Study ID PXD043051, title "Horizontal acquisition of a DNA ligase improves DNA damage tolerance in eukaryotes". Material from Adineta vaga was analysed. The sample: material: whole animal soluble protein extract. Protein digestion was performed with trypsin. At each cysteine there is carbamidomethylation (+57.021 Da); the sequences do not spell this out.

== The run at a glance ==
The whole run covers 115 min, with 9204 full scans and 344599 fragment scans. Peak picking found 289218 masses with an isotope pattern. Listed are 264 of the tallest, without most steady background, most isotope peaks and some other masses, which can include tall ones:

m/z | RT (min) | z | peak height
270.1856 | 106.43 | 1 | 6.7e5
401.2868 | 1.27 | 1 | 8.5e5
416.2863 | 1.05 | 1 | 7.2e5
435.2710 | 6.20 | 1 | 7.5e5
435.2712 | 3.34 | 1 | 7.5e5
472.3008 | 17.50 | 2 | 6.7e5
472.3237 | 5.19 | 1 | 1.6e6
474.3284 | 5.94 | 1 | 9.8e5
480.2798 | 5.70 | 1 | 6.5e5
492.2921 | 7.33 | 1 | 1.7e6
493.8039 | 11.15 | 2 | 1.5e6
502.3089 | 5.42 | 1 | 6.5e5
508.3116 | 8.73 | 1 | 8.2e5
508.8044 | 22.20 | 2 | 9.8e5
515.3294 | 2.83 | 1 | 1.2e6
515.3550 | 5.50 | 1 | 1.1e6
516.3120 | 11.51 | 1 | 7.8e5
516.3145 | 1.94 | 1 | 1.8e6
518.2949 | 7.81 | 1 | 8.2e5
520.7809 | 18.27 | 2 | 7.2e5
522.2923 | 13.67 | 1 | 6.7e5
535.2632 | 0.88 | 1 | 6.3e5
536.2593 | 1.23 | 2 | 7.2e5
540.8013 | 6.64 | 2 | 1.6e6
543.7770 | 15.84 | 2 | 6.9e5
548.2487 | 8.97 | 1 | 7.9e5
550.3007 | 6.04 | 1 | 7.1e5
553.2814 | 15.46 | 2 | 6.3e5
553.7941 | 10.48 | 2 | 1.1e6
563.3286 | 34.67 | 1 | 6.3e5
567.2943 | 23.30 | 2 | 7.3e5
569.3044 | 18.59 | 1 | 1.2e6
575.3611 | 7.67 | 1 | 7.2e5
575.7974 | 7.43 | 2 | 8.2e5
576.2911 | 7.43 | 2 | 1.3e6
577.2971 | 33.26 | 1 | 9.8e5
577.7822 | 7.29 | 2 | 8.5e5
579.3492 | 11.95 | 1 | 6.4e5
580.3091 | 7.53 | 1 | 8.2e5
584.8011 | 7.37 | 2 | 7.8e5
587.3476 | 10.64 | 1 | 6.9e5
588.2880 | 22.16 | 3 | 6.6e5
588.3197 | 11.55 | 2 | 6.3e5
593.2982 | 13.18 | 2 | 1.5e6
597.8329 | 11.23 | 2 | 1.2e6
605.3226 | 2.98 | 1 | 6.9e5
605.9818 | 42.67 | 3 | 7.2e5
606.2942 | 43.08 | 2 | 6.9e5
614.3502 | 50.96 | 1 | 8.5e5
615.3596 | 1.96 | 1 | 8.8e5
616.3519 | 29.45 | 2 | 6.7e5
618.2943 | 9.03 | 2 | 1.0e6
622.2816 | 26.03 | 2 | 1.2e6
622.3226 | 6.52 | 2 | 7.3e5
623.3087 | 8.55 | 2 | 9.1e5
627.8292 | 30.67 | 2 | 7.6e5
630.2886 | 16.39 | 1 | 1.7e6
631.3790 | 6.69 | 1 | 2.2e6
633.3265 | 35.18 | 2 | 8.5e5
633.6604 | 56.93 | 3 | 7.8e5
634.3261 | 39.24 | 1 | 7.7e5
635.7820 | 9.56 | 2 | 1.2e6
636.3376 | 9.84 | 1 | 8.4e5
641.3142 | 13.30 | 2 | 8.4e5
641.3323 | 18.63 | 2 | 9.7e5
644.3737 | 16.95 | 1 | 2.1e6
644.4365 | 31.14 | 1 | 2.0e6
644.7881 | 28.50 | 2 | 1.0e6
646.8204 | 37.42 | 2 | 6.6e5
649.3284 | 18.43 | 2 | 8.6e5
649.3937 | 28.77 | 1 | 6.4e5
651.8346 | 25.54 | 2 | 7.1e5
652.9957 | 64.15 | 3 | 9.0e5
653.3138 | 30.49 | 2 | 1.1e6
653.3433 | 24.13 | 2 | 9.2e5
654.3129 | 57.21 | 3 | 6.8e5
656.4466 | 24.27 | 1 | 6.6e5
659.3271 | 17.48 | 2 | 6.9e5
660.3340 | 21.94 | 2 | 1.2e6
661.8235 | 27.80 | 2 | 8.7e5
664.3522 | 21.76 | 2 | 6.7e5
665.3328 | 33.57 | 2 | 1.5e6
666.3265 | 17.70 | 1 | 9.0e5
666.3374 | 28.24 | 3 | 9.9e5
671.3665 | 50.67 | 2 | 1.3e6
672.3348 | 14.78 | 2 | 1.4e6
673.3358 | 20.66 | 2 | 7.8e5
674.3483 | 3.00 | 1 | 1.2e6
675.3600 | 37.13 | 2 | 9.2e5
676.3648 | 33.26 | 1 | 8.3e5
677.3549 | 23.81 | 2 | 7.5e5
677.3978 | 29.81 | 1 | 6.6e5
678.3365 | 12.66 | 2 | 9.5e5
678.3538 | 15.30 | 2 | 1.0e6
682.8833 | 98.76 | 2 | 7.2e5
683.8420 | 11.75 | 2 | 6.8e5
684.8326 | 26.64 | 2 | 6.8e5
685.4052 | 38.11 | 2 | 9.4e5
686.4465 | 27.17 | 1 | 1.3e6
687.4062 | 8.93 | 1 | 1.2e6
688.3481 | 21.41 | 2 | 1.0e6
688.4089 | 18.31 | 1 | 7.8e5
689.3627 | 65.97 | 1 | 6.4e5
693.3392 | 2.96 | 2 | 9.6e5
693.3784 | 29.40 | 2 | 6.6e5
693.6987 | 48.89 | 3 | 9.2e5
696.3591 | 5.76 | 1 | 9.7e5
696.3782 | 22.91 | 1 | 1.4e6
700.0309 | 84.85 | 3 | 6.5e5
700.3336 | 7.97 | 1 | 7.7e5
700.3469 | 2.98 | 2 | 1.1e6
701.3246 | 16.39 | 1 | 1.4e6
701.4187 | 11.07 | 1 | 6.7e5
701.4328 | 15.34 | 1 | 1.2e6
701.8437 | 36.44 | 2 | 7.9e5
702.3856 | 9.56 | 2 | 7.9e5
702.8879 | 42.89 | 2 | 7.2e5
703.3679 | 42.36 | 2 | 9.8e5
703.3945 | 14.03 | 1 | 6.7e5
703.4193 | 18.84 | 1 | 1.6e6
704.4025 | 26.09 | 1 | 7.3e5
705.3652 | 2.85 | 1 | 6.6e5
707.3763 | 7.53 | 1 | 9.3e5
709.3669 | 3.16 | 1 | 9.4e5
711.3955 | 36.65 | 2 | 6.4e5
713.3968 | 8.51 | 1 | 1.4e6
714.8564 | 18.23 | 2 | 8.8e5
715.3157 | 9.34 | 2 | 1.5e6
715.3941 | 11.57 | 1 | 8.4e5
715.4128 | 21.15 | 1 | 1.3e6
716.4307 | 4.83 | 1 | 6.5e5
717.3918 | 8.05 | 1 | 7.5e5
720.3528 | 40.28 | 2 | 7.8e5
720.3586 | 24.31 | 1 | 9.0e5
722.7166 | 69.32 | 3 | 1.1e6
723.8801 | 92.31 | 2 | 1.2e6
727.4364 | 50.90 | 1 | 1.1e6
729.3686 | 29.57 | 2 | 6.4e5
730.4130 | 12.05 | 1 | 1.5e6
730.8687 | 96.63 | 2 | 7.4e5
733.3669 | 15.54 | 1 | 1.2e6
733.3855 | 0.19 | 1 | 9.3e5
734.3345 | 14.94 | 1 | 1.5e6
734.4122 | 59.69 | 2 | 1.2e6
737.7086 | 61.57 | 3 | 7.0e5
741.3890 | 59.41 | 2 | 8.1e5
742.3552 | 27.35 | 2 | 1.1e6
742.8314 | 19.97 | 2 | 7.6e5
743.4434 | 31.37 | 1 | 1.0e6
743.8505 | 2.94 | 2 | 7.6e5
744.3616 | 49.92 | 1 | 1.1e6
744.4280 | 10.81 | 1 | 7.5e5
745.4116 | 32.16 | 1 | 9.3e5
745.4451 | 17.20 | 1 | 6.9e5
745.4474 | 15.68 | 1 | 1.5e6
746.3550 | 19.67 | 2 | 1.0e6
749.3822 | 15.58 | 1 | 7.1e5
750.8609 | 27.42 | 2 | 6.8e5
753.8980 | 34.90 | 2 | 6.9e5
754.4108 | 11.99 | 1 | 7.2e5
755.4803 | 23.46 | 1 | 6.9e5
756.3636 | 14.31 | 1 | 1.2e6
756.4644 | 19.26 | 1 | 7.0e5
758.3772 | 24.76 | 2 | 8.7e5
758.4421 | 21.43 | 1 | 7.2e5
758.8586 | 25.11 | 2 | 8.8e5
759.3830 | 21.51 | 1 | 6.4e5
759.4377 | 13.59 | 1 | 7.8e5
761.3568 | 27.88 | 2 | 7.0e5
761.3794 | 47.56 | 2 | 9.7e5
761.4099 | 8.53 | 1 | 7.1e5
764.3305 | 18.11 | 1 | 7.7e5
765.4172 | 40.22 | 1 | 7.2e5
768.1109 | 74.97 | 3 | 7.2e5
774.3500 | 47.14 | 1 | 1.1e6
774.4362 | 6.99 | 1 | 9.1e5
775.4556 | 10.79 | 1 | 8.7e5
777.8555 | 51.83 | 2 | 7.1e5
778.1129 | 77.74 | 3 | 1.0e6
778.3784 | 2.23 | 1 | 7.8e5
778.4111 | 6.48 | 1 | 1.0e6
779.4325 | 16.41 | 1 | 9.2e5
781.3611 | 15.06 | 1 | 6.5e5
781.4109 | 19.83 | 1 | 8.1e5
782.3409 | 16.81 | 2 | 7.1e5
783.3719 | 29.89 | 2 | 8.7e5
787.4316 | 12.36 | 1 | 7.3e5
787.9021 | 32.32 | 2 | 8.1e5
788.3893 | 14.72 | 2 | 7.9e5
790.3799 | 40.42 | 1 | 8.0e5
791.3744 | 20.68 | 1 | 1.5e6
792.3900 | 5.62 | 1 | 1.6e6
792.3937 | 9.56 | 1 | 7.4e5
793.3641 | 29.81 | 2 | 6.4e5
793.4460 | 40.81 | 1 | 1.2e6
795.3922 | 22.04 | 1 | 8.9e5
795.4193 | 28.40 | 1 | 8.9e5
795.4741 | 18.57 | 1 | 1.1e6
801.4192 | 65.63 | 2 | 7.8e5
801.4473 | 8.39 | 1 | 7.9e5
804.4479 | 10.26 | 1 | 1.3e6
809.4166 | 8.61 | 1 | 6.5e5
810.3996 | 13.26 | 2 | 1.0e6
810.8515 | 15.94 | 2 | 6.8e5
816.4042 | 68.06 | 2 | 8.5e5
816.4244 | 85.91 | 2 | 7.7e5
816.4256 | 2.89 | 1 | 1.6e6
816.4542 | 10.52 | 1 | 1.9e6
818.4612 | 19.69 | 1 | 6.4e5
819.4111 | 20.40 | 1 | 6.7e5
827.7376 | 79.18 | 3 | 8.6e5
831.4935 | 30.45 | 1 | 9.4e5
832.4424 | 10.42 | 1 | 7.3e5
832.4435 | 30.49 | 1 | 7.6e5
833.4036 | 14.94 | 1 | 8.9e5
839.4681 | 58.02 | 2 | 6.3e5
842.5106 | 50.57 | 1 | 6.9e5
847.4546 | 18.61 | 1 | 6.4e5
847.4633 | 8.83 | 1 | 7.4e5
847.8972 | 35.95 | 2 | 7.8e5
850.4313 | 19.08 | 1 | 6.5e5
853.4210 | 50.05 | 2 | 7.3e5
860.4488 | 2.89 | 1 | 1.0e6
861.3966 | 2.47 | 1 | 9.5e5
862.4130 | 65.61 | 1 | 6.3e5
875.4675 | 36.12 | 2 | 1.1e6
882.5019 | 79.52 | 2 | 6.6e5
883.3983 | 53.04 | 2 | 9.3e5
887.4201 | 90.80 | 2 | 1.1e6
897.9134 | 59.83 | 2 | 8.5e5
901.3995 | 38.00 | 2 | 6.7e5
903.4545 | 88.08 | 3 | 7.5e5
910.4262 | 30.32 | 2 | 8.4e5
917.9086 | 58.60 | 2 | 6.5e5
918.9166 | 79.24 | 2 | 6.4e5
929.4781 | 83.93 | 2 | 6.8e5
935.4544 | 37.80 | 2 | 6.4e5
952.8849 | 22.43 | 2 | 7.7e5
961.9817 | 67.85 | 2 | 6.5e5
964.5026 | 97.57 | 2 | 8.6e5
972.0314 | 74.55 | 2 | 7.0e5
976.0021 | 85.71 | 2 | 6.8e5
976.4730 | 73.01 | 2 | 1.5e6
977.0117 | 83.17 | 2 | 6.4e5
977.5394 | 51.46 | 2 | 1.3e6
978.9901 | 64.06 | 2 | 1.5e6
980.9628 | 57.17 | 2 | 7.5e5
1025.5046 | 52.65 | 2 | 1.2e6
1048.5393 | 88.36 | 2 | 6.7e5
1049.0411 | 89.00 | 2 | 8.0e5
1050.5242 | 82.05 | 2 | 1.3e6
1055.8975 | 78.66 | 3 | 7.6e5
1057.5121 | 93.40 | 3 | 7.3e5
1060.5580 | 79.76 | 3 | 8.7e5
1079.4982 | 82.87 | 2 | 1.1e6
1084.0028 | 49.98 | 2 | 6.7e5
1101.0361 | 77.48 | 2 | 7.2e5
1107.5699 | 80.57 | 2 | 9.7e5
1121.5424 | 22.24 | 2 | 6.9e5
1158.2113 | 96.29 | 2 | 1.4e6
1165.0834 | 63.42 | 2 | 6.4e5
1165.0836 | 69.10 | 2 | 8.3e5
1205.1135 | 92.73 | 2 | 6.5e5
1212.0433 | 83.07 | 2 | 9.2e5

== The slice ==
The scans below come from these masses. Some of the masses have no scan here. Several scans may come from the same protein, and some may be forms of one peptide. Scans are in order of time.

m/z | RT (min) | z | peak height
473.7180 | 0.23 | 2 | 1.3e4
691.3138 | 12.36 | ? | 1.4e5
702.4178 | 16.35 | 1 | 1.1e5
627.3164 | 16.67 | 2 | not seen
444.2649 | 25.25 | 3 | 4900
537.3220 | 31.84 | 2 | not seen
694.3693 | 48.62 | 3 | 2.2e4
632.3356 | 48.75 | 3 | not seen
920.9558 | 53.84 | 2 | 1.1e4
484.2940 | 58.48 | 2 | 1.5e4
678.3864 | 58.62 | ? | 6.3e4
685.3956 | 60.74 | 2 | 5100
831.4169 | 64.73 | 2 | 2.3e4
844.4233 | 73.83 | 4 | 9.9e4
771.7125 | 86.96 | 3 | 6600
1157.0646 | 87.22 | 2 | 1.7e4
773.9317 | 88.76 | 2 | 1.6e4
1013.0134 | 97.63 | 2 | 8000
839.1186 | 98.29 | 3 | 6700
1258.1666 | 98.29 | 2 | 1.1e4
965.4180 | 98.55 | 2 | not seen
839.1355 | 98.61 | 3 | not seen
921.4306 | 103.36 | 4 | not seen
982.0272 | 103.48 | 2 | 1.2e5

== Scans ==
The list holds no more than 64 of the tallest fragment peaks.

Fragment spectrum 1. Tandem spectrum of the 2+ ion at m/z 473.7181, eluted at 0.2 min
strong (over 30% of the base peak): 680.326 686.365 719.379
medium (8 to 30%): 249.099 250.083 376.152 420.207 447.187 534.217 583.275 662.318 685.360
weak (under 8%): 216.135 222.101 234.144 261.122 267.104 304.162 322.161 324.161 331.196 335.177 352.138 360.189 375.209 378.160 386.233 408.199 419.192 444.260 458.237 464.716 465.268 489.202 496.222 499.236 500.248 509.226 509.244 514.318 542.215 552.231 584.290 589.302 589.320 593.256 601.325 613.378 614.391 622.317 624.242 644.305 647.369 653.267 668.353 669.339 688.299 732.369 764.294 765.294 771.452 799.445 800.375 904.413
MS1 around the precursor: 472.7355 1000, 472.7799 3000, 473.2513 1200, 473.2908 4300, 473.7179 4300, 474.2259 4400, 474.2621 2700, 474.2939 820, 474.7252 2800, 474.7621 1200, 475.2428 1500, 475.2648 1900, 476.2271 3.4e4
Sequence: EHPYDASK
Probability correct: 0.95
From: Guided entry of tail-anchored proteins factor 1 (XAT740_LOCUS52285, A0A816DAV1, Adineta ricciae)
Identified fragments: 234.144 -> y2; 420.207 -> y4; 583.275 -> y5; 680.326 -> y6; 267.104 -> b2; 216.135 -> y2-H2O; 662.318 -> y6-H2O; 249.099 -> b2-H2O; 624.242 -> b5-H2O; 464.716 -> parent-H2O++; 376.152 -> int(PYD); 447.187 -> int(PYDA); 534.217 -> int(PYDAS)

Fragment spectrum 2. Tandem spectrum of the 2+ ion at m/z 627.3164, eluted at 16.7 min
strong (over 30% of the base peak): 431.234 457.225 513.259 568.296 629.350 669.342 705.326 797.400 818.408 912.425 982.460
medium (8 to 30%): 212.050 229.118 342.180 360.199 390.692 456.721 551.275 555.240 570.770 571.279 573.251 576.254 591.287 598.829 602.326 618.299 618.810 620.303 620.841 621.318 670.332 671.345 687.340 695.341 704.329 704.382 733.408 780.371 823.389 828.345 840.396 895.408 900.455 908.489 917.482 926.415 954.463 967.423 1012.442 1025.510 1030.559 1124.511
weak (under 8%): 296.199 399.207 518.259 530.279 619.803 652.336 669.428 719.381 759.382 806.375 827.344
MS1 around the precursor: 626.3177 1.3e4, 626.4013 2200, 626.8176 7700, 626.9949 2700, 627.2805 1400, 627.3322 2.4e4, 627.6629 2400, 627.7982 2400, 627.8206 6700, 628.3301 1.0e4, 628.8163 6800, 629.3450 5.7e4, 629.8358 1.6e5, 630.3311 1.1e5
Sequence: IDIDQTHAANR
Probability correct: 0.99
From: Uncharacterized protein (JYZ213_LOCUS15310, A0A814FVT1, Adineta steineri)
Identified fragments: 360.199 -> y3; 431.234 -> y4; 568.296 -> y5; 669.342 -> y6; 797.400 -> y7; 399.207 -> y7++; 912.425 -> y8; 456.721 -> y8++; 1025.510 -> y9; 513.259 -> y9++; 570.770 -> y10++; 229.118 -> b2; 457.225 -> b4; 823.389 -> b7; 551.275 -> y5-NH3; 780.371 -> y7-NH3; 390.692 -> y7-NH3++; 895.408 -> y8-NH3; 806.375 -> b7-NH3; 618.299 -> parent-H2O++; 618.810 -> parent-NH3++

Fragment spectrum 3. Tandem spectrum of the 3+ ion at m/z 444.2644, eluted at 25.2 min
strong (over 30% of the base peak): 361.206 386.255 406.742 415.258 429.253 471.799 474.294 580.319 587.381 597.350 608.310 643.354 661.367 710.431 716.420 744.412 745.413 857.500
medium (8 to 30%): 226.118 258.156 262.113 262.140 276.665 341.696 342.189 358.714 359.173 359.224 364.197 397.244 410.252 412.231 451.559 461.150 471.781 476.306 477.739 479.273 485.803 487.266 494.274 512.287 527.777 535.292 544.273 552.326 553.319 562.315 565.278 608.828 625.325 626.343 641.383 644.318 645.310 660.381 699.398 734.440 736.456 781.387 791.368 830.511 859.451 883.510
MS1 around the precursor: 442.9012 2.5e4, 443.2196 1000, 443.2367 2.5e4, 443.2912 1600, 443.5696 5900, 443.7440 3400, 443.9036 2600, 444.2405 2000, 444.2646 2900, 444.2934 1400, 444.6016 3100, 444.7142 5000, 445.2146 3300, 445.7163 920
Sequence: TRKPNFLIVDK
Probability correct: 0.99
From: Guided entry of tail-anchored proteins factor 1 (XAT740_LOCUS52285, A0A816DAV1, Adineta ricciae)
Identified fragments: 262.140 -> y2; 361.206 -> y3; 474.294 -> y4; 587.381 -> y5; 734.440 -> y6; 258.156 -> b2; 386.255 -> b3; 597.350 -> b5; 744.412 -> b6; 857.500 -> b7; 429.253 -> b7++; 485.803 -> b8++; 716.420 -> y6-H2O; 358.714 -> y6-H2O++; 580.319 -> b5-NH3; 364.197 -> b6-NH3++; 359.173 -> int(PNF); 487.266 -> int(KPNF)

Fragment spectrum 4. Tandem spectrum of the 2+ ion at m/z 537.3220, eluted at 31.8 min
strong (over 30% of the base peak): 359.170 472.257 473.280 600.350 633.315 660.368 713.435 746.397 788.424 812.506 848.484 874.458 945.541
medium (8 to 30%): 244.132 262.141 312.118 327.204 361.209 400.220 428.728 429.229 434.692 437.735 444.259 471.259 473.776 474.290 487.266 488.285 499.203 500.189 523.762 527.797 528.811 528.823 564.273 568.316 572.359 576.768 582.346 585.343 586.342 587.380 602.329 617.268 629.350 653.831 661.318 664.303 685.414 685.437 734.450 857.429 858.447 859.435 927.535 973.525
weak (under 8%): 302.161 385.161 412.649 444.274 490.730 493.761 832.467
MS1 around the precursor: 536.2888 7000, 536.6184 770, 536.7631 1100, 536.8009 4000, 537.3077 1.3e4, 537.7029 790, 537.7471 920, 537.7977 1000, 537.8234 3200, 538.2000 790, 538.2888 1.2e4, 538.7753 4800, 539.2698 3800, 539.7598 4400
Compared with scan 3, the neutral mass is about 257.14 Da lighter. The peaks in common include scan 3's y2, y3, y4, y5 and y6. Moved by the same mass: scan 3's b6 to 487.266 (b4 here), b7 to 600.350 (b5 here).
Sequence: KPNFLIVDK
Probability correct: 0.99
From: Guided entry of tail-anchored proteins factor 1 (XAT740_LOCUS52285, A0A816DAV1, Adineta ricciae)
Identified fragments: 262.141 -> y2; 361.209 -> y3; 474.290 -> y4; 587.380 -> y5; 734.450 -> y6; 848.484 -> y7; 945.541 -> y8; 473.280 -> y8++; 487.266 -> b4; 244.132 -> b4++; 600.350 -> b5; 713.435 -> b6; 812.506 -> b7; 927.535 -> b8; 582.346 -> b5-H2O; 572.359 -> a5; 685.437 -> a6; 528.811 -> parent-NH3++; 359.170 -> int(PNF); 472.257 -> int(PNFL); 488.285 -> int(NFLI); 585.343 -> int(PNFLI)

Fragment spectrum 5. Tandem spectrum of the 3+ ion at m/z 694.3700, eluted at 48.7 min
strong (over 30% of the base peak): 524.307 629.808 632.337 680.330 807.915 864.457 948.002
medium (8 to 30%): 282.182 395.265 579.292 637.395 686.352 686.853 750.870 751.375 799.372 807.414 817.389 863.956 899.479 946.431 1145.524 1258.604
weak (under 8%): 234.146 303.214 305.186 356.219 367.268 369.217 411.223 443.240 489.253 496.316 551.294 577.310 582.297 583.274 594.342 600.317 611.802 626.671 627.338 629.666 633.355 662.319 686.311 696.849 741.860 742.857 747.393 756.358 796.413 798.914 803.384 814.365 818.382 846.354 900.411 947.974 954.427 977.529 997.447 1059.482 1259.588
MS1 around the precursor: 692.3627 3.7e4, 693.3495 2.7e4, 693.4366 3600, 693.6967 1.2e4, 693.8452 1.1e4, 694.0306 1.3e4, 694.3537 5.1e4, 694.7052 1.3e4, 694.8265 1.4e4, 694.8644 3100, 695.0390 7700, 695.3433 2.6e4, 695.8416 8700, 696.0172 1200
Compared with scan 1, this peptide measures about 1134.67 Da heavier. Recurring here: scan 1's y2, y5 and y6.
Sequence: SVPAILEIPSKEHPYDASK
Probability correct: 0.99
From: Guided entry of tail-anchored proteins factor 1 (XAT740_LOCUS52285, A0A816DAV1, Adineta ricciae)
Identified fragments: 234.146 -> y2; 305.186 -> y3; 583.274 -> y5; 680.330 -> y6; 817.389 -> y7; 946.431 -> y8; 1258.604 -> y11; 629.808 -> y11++; 686.352 -> y12++; 750.870 -> y13++; 807.414 -> y14++; 863.956 -> y15++; 899.479 -> y16++; 948.002 -> y17++; 632.337 -> y17+++; 662.319 -> y6-H2O; 799.372 -> y7-H2O; 741.860 -> y13-H2O++; 282.182 -> int(PAI); 356.219 -> int(ILE); 395.265 -> int(PAIL); 524.307 -> int(PAILE); 579.292 -> int(PSKEH); 637.395 -> int(PAILEI); 686.853 -> y12++ isotope; 751.375 -> y13++ isotope; 807.915 -> y14++ isotope

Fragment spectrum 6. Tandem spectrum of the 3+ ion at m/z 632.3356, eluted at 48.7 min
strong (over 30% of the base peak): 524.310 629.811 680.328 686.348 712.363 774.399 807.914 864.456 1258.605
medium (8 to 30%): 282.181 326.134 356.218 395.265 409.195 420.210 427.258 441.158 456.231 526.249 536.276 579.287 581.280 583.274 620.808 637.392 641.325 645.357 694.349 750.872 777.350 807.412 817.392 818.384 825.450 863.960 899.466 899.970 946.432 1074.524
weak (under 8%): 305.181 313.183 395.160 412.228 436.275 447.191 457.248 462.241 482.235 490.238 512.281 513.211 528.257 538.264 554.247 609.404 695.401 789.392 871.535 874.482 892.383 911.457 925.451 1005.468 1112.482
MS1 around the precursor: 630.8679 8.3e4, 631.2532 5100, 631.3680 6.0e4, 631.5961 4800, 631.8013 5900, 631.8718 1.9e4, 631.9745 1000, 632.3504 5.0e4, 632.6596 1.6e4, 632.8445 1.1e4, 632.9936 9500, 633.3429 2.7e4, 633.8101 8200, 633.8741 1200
Relative to scan 5, the neutral mass is about 186.10 Da lighter. The peaks in common include that scan's y8, y11, y11++, y12++, y13++, y14++, y15++ and y16++.
Sequence: PAILEIPSKEHPYDASK
Probability correct: 0.99
From: Guided entry of tail-anchored proteins factor 1 (XAT740_LOCUS52285, A0A816DAV1, Adineta ricciae)
Identified fragments: 305.181 -> y3; 420.210 -> y4; 583.274 -> y5; 680.328 -> y6; 817.392 -> y7; 409.195 -> y7++; 946.432 -> y8; 1074.524 -> y9; 581.280 -> y10++; 1258.605 -> y11; 629.811 -> y11++; 686.348 -> y12++; 750.872 -> y13++; 807.412 -> y14++; 863.960 -> y15++; 899.466 -> y16++; 282.181 -> b3; 395.265 -> b4; 524.310 -> b5; 637.392 -> b6; 620.808 -> y11-H2O++; 356.218 -> int(ILE); 427.258 -> int(AILE); 447.191 -> int(PYDA); 482.235 -> int(SKEH); 513.211 -> int(HPYD); 579.287 -> int(PSKEH); 807.914 -> y14++ isotope; 864.456 -> y15++ isotope

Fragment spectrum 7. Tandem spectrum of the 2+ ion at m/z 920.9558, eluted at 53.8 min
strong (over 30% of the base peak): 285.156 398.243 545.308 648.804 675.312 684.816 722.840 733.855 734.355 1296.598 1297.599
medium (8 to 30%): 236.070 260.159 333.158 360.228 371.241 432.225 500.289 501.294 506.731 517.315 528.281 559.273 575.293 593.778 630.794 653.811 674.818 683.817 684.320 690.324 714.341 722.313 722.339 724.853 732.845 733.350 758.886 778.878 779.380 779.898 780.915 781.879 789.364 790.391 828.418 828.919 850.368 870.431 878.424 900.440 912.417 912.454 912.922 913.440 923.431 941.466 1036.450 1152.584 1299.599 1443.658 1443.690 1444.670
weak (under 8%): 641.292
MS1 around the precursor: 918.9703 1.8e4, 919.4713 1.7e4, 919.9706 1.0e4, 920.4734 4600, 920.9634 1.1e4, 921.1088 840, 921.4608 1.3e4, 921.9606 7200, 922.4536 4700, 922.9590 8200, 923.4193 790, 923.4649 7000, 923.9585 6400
Sequence: GQVIFPGSDHIDQWNK
Probability correct: 0.90
From: Stress-activated protein kinase JNK (EDS130_LOCUS32126, A0A815FS31, Adineta ricciae)
Identified fragments: 575.293 -> y4; 690.324 -> y5; 1296.598 -> y11; 648.804 -> y11++; 1443.658 -> y12; 722.339 -> y12++; 778.878 -> y13++; 828.418 -> y14++; 285.156 -> b3; 398.243 -> b4; 545.308 -> b5; 923.431 -> y7-NH3; 528.281 -> b5-NH3; 781.879 -> b14-H2O++; 517.315 -> a5; 912.454 -> parent-NH3++; 360.228 -> int(VIF); 722.840 -> y12++ isotope; 1297.599 -> y11 isotope; 1444.670 -> y12 isotope

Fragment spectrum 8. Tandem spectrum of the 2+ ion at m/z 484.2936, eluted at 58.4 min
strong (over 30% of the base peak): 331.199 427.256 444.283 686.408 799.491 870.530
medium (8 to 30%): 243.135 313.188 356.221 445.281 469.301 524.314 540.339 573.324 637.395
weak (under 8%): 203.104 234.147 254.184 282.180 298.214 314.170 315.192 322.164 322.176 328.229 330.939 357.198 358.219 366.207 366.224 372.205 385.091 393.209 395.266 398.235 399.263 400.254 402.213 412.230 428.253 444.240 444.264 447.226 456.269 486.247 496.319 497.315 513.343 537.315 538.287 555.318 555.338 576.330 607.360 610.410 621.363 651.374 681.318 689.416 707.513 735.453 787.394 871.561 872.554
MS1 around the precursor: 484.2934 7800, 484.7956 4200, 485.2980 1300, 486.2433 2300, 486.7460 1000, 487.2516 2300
Relative to scan 6, the neutral mass is about 927.41 Da lighter. Shared peaks include that scan's b3, b4, b5 and b6. Moved by the same mass, divided by the ion's charge: that scan's y11 to 331.199 (y3 here), y15++ to 400.254 (y7++ here).
Sequence: PAILEIPSK
Probability correct: 0.99
From: Guided entry of tail-anchored proteins factor 1 (XAT740_LOCUS52285, A0A816DAV1, Adineta ricciae)
Identified fragments: 234.147 -> y2; 331.199 -> y3; 444.283 -> y4; 573.324 -> y5; 686.408 -> y6; 799.491 -> y7; 400.254 -> y7++; 870.530 -> y8; 282.180 -> b3; 395.266 -> b4; 524.314 -> b5; 637.395 -> b6; 313.188 -> y3-H2O; 314.170 -> y3-NH3; 427.256 -> y4-NH3; 555.318 -> y5-H2O; 254.184 -> a3; 243.135 -> int(LE); 298.214 -> int(AIL); 356.221 -> int(ILE); 469.301 -> int(ILEI)

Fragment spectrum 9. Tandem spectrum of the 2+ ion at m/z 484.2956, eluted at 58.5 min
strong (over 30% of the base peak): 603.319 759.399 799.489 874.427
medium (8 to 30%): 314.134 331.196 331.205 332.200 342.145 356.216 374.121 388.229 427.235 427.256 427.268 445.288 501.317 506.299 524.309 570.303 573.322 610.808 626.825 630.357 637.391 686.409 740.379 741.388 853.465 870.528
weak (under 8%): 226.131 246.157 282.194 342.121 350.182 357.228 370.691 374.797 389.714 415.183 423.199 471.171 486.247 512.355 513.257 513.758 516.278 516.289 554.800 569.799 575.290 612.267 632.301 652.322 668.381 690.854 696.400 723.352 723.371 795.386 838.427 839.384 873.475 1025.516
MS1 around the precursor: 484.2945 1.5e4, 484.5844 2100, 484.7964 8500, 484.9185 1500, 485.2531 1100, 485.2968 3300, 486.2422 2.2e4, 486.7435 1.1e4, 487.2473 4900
The same precursor as scan 8 and at about the same time. The peaks in common include that scan's b5, b6, y3, y5, y6, y7 and y8.
Sequence: PAILEIPSK
Probability correct: 0.99
From: Guided entry of tail-anchored proteins factor 1 (XAT740_LOCUS52285, A0A816DAV1, Adineta ricciae)
Identified fragments: 331.196 -> y3; 573.322 -> y5; 686.409 -> y6; 799.489 -> y7; 870.528 -> y8; 524.309 -> b5; 637.391 -> b6; 427.256 -> y4-NH3; 506.299 -> b5-H2O; 356.216 -> int(ILE)

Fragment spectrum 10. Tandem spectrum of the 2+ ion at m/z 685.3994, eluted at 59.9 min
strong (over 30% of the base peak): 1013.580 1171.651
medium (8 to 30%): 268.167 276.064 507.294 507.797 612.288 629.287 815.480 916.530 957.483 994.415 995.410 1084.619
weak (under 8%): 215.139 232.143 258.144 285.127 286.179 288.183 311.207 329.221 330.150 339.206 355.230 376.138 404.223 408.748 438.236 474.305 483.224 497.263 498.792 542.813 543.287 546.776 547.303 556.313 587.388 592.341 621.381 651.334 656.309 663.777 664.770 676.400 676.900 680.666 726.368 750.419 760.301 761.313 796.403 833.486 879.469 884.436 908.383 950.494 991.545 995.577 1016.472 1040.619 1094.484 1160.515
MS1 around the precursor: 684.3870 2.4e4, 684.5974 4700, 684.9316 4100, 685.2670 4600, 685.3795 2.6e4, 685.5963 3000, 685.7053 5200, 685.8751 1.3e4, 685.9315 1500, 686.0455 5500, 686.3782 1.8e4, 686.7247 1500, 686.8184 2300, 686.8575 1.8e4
Sequence: VVSAPTMPIVISR
Probability correct: 0.99
From: Uncharacterized protein (EDS130_LOCUS19980, A0A814NZR9, Adineta ricciae)
Identified fragments: 474.305 -> y4; 587.388 -> y5; 815.480 -> y7; 916.530 -> y8; 1013.580 -> y9; 507.294 -> y9++; 1084.619 -> y10; 542.813 -> y10++; 1171.651 -> y11; 286.179 -> b3; 268.167 -> b3-H2O; 339.206 -> b4-H2O; 258.144 -> int(VSA); 330.150 -> int(PTM)

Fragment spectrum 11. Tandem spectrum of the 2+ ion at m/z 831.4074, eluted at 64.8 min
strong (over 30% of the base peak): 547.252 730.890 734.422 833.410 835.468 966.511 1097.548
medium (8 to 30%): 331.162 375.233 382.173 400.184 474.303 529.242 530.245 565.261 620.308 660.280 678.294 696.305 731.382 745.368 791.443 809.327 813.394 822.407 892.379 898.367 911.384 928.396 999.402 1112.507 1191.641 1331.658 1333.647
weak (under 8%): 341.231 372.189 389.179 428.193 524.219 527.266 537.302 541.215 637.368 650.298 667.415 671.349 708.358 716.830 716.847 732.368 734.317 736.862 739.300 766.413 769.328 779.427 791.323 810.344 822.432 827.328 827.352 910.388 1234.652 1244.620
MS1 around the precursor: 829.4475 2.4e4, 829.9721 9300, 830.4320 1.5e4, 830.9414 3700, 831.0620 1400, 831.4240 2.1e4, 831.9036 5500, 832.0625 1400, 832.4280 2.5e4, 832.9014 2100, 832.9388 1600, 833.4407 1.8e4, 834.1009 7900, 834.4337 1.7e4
Sequence: TAGTSFMMTPYVVTR
Probability correct: 0.99
From: Stress-activated protein kinase JNK (EDS130_LOCUS32126, A0A815FS31, Adineta ricciae)
Identified fragments: 375.233 -> y3; 474.303 -> y4; 637.368 -> y5; 734.422 -> y6; 835.468 -> y7; 966.511 -> y8; 1097.548 -> y9; 1244.620 -> y10; 1331.658 -> y11; 716.847 -> y12++; 745.368 -> y13++; 331.162 -> b4; 565.261 -> b6; 696.305 -> b7; 827.352 -> b8; 928.396 -> b9; 736.862 -> y13-NH3++; 400.184 -> b5-H2O; 547.252 -> b6-H2O; 678.294 -> b7-H2O; 809.327 -> b8-H2O; 910.388 -> b9-H2O; 822.407 -> parent-H2O++; 911.384 -> b9-H2O isotope

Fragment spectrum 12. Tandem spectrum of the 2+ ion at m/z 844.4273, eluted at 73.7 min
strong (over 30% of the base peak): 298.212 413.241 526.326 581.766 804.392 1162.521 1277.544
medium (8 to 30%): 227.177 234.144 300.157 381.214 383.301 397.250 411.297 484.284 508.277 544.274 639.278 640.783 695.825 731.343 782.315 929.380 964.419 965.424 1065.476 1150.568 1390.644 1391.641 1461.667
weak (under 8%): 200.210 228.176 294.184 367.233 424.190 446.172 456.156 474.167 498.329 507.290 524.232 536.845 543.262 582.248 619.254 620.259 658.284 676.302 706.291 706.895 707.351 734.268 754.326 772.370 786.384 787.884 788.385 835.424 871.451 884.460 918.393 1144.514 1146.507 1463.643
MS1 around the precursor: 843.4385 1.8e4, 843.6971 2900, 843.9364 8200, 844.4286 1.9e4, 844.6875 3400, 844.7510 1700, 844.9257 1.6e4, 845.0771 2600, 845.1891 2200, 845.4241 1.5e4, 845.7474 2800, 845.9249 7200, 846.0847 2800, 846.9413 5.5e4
Sequence: unknown

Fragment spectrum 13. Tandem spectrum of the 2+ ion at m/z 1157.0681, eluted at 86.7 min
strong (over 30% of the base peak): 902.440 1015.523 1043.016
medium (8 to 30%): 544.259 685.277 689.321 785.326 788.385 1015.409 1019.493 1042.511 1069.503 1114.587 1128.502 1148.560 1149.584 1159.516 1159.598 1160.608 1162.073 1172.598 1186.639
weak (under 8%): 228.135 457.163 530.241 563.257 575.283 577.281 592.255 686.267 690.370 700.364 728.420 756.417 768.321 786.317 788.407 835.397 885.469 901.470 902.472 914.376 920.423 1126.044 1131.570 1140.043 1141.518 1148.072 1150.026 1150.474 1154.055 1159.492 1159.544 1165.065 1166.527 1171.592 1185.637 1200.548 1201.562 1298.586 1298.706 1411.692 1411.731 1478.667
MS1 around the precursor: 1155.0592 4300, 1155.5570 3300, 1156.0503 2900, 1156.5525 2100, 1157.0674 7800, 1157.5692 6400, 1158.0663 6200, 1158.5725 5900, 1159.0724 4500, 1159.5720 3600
Sequence: SQPEEDVETLAVIPDLCLER
Probability correct: 0.99
From: AMP-dependent synthetase/ligase domain-containing protein (EDS130_LOCUS32847, A0A815GU05, Adineta ricciae)
Identified fragments: 577.281 -> y4; 690.370 -> y5; 902.440 -> y7; 1015.523 -> y8; 1114.587 -> y9; 1185.637 -> y10; 1298.706 -> y11; 686.267 -> b6; 785.326 -> b7; 914.376 -> b8; 1015.409 -> b9; 1128.502 -> b10; 1298.586 -> b12; 1411.692 -> b13; 1148.072 -> parent-H2O++; 1148.560 -> parent-NH3++

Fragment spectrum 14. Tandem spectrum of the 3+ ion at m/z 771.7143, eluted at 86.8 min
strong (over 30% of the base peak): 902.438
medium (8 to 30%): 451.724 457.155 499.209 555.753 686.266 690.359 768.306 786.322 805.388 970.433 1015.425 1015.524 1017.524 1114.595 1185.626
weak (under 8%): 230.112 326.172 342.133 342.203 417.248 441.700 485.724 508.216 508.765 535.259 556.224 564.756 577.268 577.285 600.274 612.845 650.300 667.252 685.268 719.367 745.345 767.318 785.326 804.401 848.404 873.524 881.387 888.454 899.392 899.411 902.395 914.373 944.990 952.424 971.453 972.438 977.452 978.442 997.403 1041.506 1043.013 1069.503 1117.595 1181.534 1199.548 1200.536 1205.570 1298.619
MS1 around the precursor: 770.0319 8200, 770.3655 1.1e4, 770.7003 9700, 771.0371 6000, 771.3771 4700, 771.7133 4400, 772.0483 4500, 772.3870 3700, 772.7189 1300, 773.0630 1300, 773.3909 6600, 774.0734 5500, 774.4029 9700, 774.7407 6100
The same neutral mass as scan 13, at another charge and at about the same time. Recurring here: scan 13's b8, b9, y4, y5, y7, y8, y9 and y10.
Sequence: SQPEEDVETLAVIPDLCLER
Probability correct: 0.99
From: AMP-dependent synthetase/ligase domain-containing protein (EDS130_LOCUS32847, A0A815GU05, Adineta ricciae)
Identified fragments: 417.248 -> y3; 577.268 -> y4; 690.359 -> y5; 805.388 -> y6; 902.438 -> y7; 451.724 -> y7++; 1015.524 -> y8; 1114.595 -> y9; 1185.626 -> y10; 686.266 -> b6; 785.326 -> b7; 914.373 -> b8; 1015.425 -> b9; 1199.548 -> b11; 1298.619 -> b12; 767.318 -> b7-H2O; 768.306 -> b7-NH3; 997.403 -> b9-H2O; 1181.534 -> b11-H2O; 326.172 -> int(IPD)

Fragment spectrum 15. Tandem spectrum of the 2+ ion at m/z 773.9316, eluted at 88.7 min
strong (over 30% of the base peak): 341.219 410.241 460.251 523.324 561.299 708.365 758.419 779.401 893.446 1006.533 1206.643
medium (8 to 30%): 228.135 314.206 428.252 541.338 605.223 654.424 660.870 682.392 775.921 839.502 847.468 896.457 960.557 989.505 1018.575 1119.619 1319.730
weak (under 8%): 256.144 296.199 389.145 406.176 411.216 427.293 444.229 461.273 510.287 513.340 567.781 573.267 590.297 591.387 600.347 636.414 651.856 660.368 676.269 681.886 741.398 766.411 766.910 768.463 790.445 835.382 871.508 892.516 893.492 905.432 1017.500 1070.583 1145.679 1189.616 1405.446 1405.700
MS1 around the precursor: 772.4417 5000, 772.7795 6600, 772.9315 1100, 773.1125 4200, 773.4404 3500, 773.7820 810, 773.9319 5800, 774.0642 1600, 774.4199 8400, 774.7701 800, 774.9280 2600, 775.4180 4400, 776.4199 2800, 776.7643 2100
Sequence: NIISLLNAFTPSTR
Probability correct: 0.99
From: Stress-activated protein kinase JNK (EDS130_LOCUS32126, A0A815FS31, Adineta ricciae)
Identified fragments: 460.251 -> y4; 561.299 -> y5; 708.365 -> y6; 779.401 -> y7; 893.446 -> y8; 1006.533 -> y9; 1119.619 -> y10; 1206.643 -> y11; 1319.730 -> y12; 660.368 -> y12++; 228.135 -> b2; 341.219 -> b3; 428.252 -> b4; 541.338 -> b5; 654.424 -> b6; 768.463 -> b7; 839.502 -> b8; 989.505 -> y9-NH3; 1189.616 -> y11-NH3; 651.856 -> y12-NH3++; 410.241 -> b4-H2O; 523.324 -> b5-H2O; 636.414 -> b6-H2O; 1070.583 -> b10-NH3; 513.340 -> a5; 296.199 -> int(IIS-H2O); 314.206 -> int(IIS); 427.293 -> int(IISL); 660.870 -> y12++ isotope

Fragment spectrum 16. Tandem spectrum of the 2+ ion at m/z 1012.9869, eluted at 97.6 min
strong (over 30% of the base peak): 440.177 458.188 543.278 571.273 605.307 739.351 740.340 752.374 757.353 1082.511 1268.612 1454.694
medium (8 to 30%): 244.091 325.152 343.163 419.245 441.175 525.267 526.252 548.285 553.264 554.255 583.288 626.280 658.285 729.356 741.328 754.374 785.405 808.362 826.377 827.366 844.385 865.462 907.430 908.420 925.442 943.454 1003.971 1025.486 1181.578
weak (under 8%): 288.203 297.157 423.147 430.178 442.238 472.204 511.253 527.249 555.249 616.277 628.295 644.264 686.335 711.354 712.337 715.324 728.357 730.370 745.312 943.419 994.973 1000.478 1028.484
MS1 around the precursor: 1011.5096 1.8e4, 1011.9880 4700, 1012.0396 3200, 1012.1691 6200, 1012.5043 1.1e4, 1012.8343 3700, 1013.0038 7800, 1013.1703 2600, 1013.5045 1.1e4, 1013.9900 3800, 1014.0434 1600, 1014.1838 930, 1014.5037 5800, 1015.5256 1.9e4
Sequence: ENVDIWSVGCIFGEMIR
Probability correct: 0.99
From: Stress-activated protein kinase JNK (EDS130_LOCUS32126, A0A815FS31, Adineta ricciae)
Identified fragments: 288.203 -> y2; 419.245 -> y3; 548.285 -> y4; 605.307 -> y5; 752.374 -> y6; 865.462 -> y7; 1025.486 -> y8; 1082.511 -> y9; 1181.578 -> y10; 1268.612 -> y11; 1454.694 -> y12; 244.091 -> b2; 343.163 -> b3; 458.188 -> b4; 571.273 -> b5; 757.353 -> b6; 844.385 -> b7; 943.454 -> b8; 1000.478 -> b9; 325.152 -> b3-H2O; 440.177 -> b4-H2O; 553.264 -> b5-H2O; 739.351 -> b6-H2O; 826.377 -> b7-H2O; 827.366 -> b7-NH3; 925.442 -> b8-H2O; 543.278 -> a5; 729.356 -> a6; 1003.971 -> parent-H2O++

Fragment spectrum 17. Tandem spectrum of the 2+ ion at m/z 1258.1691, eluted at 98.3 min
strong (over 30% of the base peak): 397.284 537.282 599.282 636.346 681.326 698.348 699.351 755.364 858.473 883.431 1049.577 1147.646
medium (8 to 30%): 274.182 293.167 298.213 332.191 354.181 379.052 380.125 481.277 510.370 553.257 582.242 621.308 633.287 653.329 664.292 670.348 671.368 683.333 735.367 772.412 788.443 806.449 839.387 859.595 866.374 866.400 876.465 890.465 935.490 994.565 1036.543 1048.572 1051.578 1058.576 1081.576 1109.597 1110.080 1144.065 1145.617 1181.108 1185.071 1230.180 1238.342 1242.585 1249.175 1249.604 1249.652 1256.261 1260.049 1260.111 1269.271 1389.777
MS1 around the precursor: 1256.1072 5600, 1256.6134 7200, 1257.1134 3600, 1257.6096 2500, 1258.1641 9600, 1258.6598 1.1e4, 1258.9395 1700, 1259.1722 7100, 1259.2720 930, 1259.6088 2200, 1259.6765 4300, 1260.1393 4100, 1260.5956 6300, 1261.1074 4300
Sequence: LIAVIGDEDTVTGFLLGGIGEINAK
Probability correct: 0.90
From: a variant or close relative of Guided entry of tail-anchored proteins factor 1 (XAT740_LOCUS52285, A0A816DAV1, Adineta ricciae)
Identified fragments: 332.191 -> y3; 858.473 -> y9; 1389.777 -> y14; 1109.597 -> y22++; 298.213 -> b3; 397.284 -> b4; 510.370 -> b5; 636.346 -> y13-NH3++; 1249.175 -> parent-H2O++; 1249.652 -> parent-NH3++

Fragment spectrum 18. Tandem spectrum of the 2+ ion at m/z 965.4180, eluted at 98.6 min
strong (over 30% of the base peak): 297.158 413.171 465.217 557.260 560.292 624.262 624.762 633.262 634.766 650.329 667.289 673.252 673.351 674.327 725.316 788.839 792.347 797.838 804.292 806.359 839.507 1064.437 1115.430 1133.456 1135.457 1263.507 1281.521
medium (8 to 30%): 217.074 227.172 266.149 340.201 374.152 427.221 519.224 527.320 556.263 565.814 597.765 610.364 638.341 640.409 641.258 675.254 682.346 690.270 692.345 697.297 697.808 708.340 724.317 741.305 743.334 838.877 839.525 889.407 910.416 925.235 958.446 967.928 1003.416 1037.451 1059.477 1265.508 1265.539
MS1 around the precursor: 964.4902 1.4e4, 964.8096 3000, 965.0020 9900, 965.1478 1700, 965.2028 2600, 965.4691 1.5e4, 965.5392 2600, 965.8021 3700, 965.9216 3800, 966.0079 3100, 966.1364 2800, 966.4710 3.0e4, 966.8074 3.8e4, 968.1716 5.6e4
Sequence: unknown

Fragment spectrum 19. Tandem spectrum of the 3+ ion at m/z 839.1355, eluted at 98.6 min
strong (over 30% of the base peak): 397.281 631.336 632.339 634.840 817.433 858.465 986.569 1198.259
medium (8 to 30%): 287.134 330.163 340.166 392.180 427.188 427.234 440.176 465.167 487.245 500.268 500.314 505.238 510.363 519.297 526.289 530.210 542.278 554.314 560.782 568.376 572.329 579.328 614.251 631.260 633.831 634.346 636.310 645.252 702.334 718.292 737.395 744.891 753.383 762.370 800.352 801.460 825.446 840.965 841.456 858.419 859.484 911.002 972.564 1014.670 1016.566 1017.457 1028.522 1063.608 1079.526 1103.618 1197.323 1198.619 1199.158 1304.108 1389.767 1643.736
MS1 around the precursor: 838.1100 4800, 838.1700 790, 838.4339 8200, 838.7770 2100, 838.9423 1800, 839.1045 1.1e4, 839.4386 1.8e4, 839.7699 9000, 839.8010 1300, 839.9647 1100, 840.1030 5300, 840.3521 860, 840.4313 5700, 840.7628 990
The same neutral mass as scan 17, at another charge and at about the same time. Recurring here: scan 17's b4, b5, y9 and y14.
Sequence: LIAVIGDEDTVTGFLLGGIGEINAK
Probability correct: 0.90
From: a variant or close relative of Guided entry of tail-anchored proteins factor 1 (XAT740_LOCUS52285, A0A816DAV1, Adineta ricciae)
Identified fragments: 631.336 -> y6; 858.465 -> y9; 1389.767 -> y14; 397.281 -> b4; 510.363 -> b5

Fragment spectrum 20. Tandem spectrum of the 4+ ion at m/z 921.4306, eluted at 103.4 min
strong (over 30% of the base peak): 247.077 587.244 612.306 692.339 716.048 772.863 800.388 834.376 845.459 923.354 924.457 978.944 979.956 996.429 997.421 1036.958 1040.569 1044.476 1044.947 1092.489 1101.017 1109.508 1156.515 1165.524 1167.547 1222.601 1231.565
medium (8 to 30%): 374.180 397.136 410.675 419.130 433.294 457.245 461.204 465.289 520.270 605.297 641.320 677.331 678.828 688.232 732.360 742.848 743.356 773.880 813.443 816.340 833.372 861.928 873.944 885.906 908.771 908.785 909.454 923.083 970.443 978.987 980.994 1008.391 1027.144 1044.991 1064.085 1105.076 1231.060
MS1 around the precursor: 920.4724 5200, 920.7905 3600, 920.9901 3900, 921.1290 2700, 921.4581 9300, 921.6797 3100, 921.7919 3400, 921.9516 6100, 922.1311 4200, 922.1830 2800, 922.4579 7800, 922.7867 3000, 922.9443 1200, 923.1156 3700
Sequence: LDEFNDVYIIMELMDANLCQVIQMDLDHER
Probability correct: 0.45
Not ruled out: IDEFNDVYIIMELMDANLCQVIQMDLDHER (0.45)
These differ only by I and L, which have the same mass.
From: Stress-activated protein kinase JNK (EDS130_LOCUS32126, A0A815FS31, Adineta ricciae)
Identified fragments, taking the likeliest candidate: 692.339 -> y11++; 885.906 -> y14++; 978.944 -> y16++; 1044.476 -> y17++; 1101.017 -> y18++; 1165.524 -> y19++; 1231.060 -> y20++; 833.372 -> b7; 996.429 -> b8; 1109.508 -> b9; 1222.601 -> b10; 970.443 -> y16-NH3++; 1156.515 -> y19-H2O++; 816.340 -> b7-NH3; 1092.489 -> b9-NH3; 1231.565 -> y20++ isotope

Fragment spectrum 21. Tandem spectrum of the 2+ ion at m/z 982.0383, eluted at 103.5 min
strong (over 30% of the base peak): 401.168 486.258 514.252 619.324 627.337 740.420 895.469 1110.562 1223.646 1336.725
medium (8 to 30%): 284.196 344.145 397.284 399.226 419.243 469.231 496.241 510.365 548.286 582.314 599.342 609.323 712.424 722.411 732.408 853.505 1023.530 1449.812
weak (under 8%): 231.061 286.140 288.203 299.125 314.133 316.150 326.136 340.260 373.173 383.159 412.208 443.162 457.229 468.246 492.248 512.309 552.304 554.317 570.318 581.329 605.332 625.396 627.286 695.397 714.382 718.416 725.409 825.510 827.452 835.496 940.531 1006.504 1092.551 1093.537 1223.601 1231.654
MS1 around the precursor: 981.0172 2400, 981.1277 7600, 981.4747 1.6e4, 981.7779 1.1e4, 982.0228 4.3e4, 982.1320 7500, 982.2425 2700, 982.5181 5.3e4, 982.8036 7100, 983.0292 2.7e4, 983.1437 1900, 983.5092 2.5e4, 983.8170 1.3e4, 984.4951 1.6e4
Sequence: DDIGIILISQYIAEMIR
Probability correct: 0.99
From: Guided entry of tail-anchored proteins factor 1 (XAT740_LOCUS52285, A0A816DAV1, Adineta ricciae)
Identified fragments: 288.203 -> y2; 419.243 -> y3; 548.286 -> y4; 619.324 -> y5; 732.408 -> y6; 895.469 -> y7; 1023.530 -> y8; 1110.562 -> y9; 1223.646 -> y10; 1336.725 -> y11; 1449.812 -> y12; 725.409 -> y12++; 231.061 -> b2; 344.145 -> b3; 401.168 -> b4; 514.252 -> b5; 627.337 -> b6; 740.420 -> b7; 853.505 -> b8; 940.531 -> b9; 1231.654 -> b11; 1006.504 -> y8-NH3; 1092.551 -> y9-H2O; 1093.537 -> y9-NH3; 326.136 -> b3-H2O; 383.159 -> b4-H2O; 496.241 -> b5-H2O; 609.323 -> b6-H2O; 722.411 -> b7-H2O; 835.496 -> b8-H2O; 316.150 -> a3; 373.173 -> a4; 486.258 -> a5; 599.342 -> a6; 712.424 -> a7; 825.510 -> a8; 284.196 -> int(IGI); 286.140 -> int(DIG); 340.260 -> int(IIL); 397.284 -> int(IGII); 399.226 -> int(DIGI); 492.248 -> int(ISQY)

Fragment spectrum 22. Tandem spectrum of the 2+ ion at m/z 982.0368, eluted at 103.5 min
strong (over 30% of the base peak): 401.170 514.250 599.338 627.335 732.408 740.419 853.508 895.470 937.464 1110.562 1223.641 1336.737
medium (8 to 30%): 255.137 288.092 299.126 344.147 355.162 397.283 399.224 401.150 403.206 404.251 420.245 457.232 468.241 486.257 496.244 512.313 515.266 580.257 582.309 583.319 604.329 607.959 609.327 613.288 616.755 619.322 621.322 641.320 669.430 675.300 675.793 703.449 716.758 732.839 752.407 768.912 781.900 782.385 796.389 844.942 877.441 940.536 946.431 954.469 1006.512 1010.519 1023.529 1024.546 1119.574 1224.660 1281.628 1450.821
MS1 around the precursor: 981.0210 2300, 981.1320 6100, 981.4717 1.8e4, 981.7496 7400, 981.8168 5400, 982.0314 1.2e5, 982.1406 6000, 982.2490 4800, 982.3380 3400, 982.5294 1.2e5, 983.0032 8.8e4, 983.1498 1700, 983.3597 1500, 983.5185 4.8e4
Same precursor as scan 21 and at about the same time. Recurring here: scan 21's b9, y5, y6, y7, y8, y9, y10 and y11.
Sequence: DDIGIILISQYIAEMIR
Probability correct: 0.99
From: Guided entry of tail-anchored proteins factor 1 (XAT740_LOCUS52285, A0A816DAV1, Adineta ricciae)
Identified fragments: 619.322 -> y5; 732.408 -> y6; 895.470 -> y7; 1023.529 -> y8; 1110.562 -> y9; 1223.641 -> y10; 1336.737 -> y11; 344.147 -> b3; 401.170 -> b4; 514.250 -> b5; 627.335 -> b6; 740.419 -> b7; 853.508 -> b8; 940.536 -> b9; 1006.512 -> y8-NH3; 496.244 -> b5-H2O; 609.327 -> b6-H2O; 486.257 -> a5; 599.338 -> a6; 397.283 -> int(IGII); 399.224 -> int(DIGI)

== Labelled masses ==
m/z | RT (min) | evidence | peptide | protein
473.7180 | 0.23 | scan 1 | EHPYDASK | Guided entry of tail-anchored proteins factor 1 (A0A816DAV1)
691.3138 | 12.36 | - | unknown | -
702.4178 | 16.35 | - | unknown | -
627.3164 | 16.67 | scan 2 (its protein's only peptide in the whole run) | IDIDQTHAANR | Uncharacterized protein (A0A814FVT1) (rests on one peptide)
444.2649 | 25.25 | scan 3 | TRKPNFLIVDK | Guided entry of tail-anchored proteins factor 1 (A0A816DAV1)
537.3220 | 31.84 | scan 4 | KPNFLIVDK | Guided entry of tail-anchored proteins factor 1 (A0A816DAV1)
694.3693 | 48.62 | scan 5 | SVPAILEIPSKEHPYDASK | Guided entry of tail-anchored proteins factor 1 (A0A816DAV1)
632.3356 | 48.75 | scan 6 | PAILEIPSKEHPYDASK | Guided entry of tail-anchored proteins factor 1 (A0A816DAV1)
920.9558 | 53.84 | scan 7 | GQVIFPGSDHIDQWNK | Stress-activated protein kinase JNK (A0A815FS31)
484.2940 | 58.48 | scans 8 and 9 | PAILEIPSK | Guided entry of tail-anchored proteins factor 1 (A0A816DAV1)
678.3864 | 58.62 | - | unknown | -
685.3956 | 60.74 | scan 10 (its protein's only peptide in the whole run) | VVSAPTMPIVISR | Uncharacterized protein (A0A814NZR9) (rests on one peptide)
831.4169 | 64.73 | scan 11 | TAGTSFMMTPYVVTR | Stress-activated protein kinase JNK (A0A815FS31)
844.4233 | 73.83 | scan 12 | unknown | -
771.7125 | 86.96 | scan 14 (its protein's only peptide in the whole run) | SQPEEDVETLAVIPDLCLER | AMP-dependent synthetase/ligase domain-containing protein (A0A815GU05) (rests on one peptide)
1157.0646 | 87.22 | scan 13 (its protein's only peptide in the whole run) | SQPEEDVETLAVIPDLCLER | AMP-dependent synthetase/ligase domain-containing protein (A0A815GU05) (rests on one peptide)
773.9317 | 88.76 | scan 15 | NIISLLNAFTPSTR | Stress-activated protein kinase JNK (A0A815FS31)
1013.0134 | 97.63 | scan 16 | ENVDIWSVGCIFGEMIR | Stress-activated protein kinase JNK (A0A815FS31)
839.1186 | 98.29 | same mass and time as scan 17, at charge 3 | LIAVIGDEDTVTGFLLGGIGEINAK | a variant or close relative of Guided entry of tail-anchored proteins factor 1 (A0A816DAV1)
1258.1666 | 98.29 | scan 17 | LIAVIGDEDTVTGFLLGGIGEINAK | a variant or close relative of Guided entry of tail-anchored proteins factor 1 (A0A816DAV1)
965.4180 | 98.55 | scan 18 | unknown | -
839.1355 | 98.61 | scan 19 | LIAVIGDEDTVTGFLLGGIGEINAK | a variant or close relative of Guided entry of tail-anchored proteins factor 1 (A0A816DAV1)
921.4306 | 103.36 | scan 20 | LDEFNDVYIIMELMDANLCQVIQMDLDHER (I or L uncertain) | Stress-activated protein kinase JNK (A0A815FS31)
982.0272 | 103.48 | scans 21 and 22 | DDIGIILISQYIAEMIR | Guided entry of tail-anchored proteins factor 1 (A0A816DAV1)

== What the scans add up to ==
- Scans 1, 3, 4, 5, 6, 8, 9, 17, 19, 21 and 22: 8 peptides of Guided entry of tail-anchored proteins factor 1 (XAT740_LOCUS52285, A0A816DAV1, Adineta ricciae) or of its close relatives.
- Scans 7, 11, 15, 16 and 20: 5 peptides of Stress-activated protein kinase JNK (EDS130_LOCUS32126, A0A815FS31, Adineta ricciae). These scans cover residues 91-134, 182-196 and 211-243 of its 308 residues.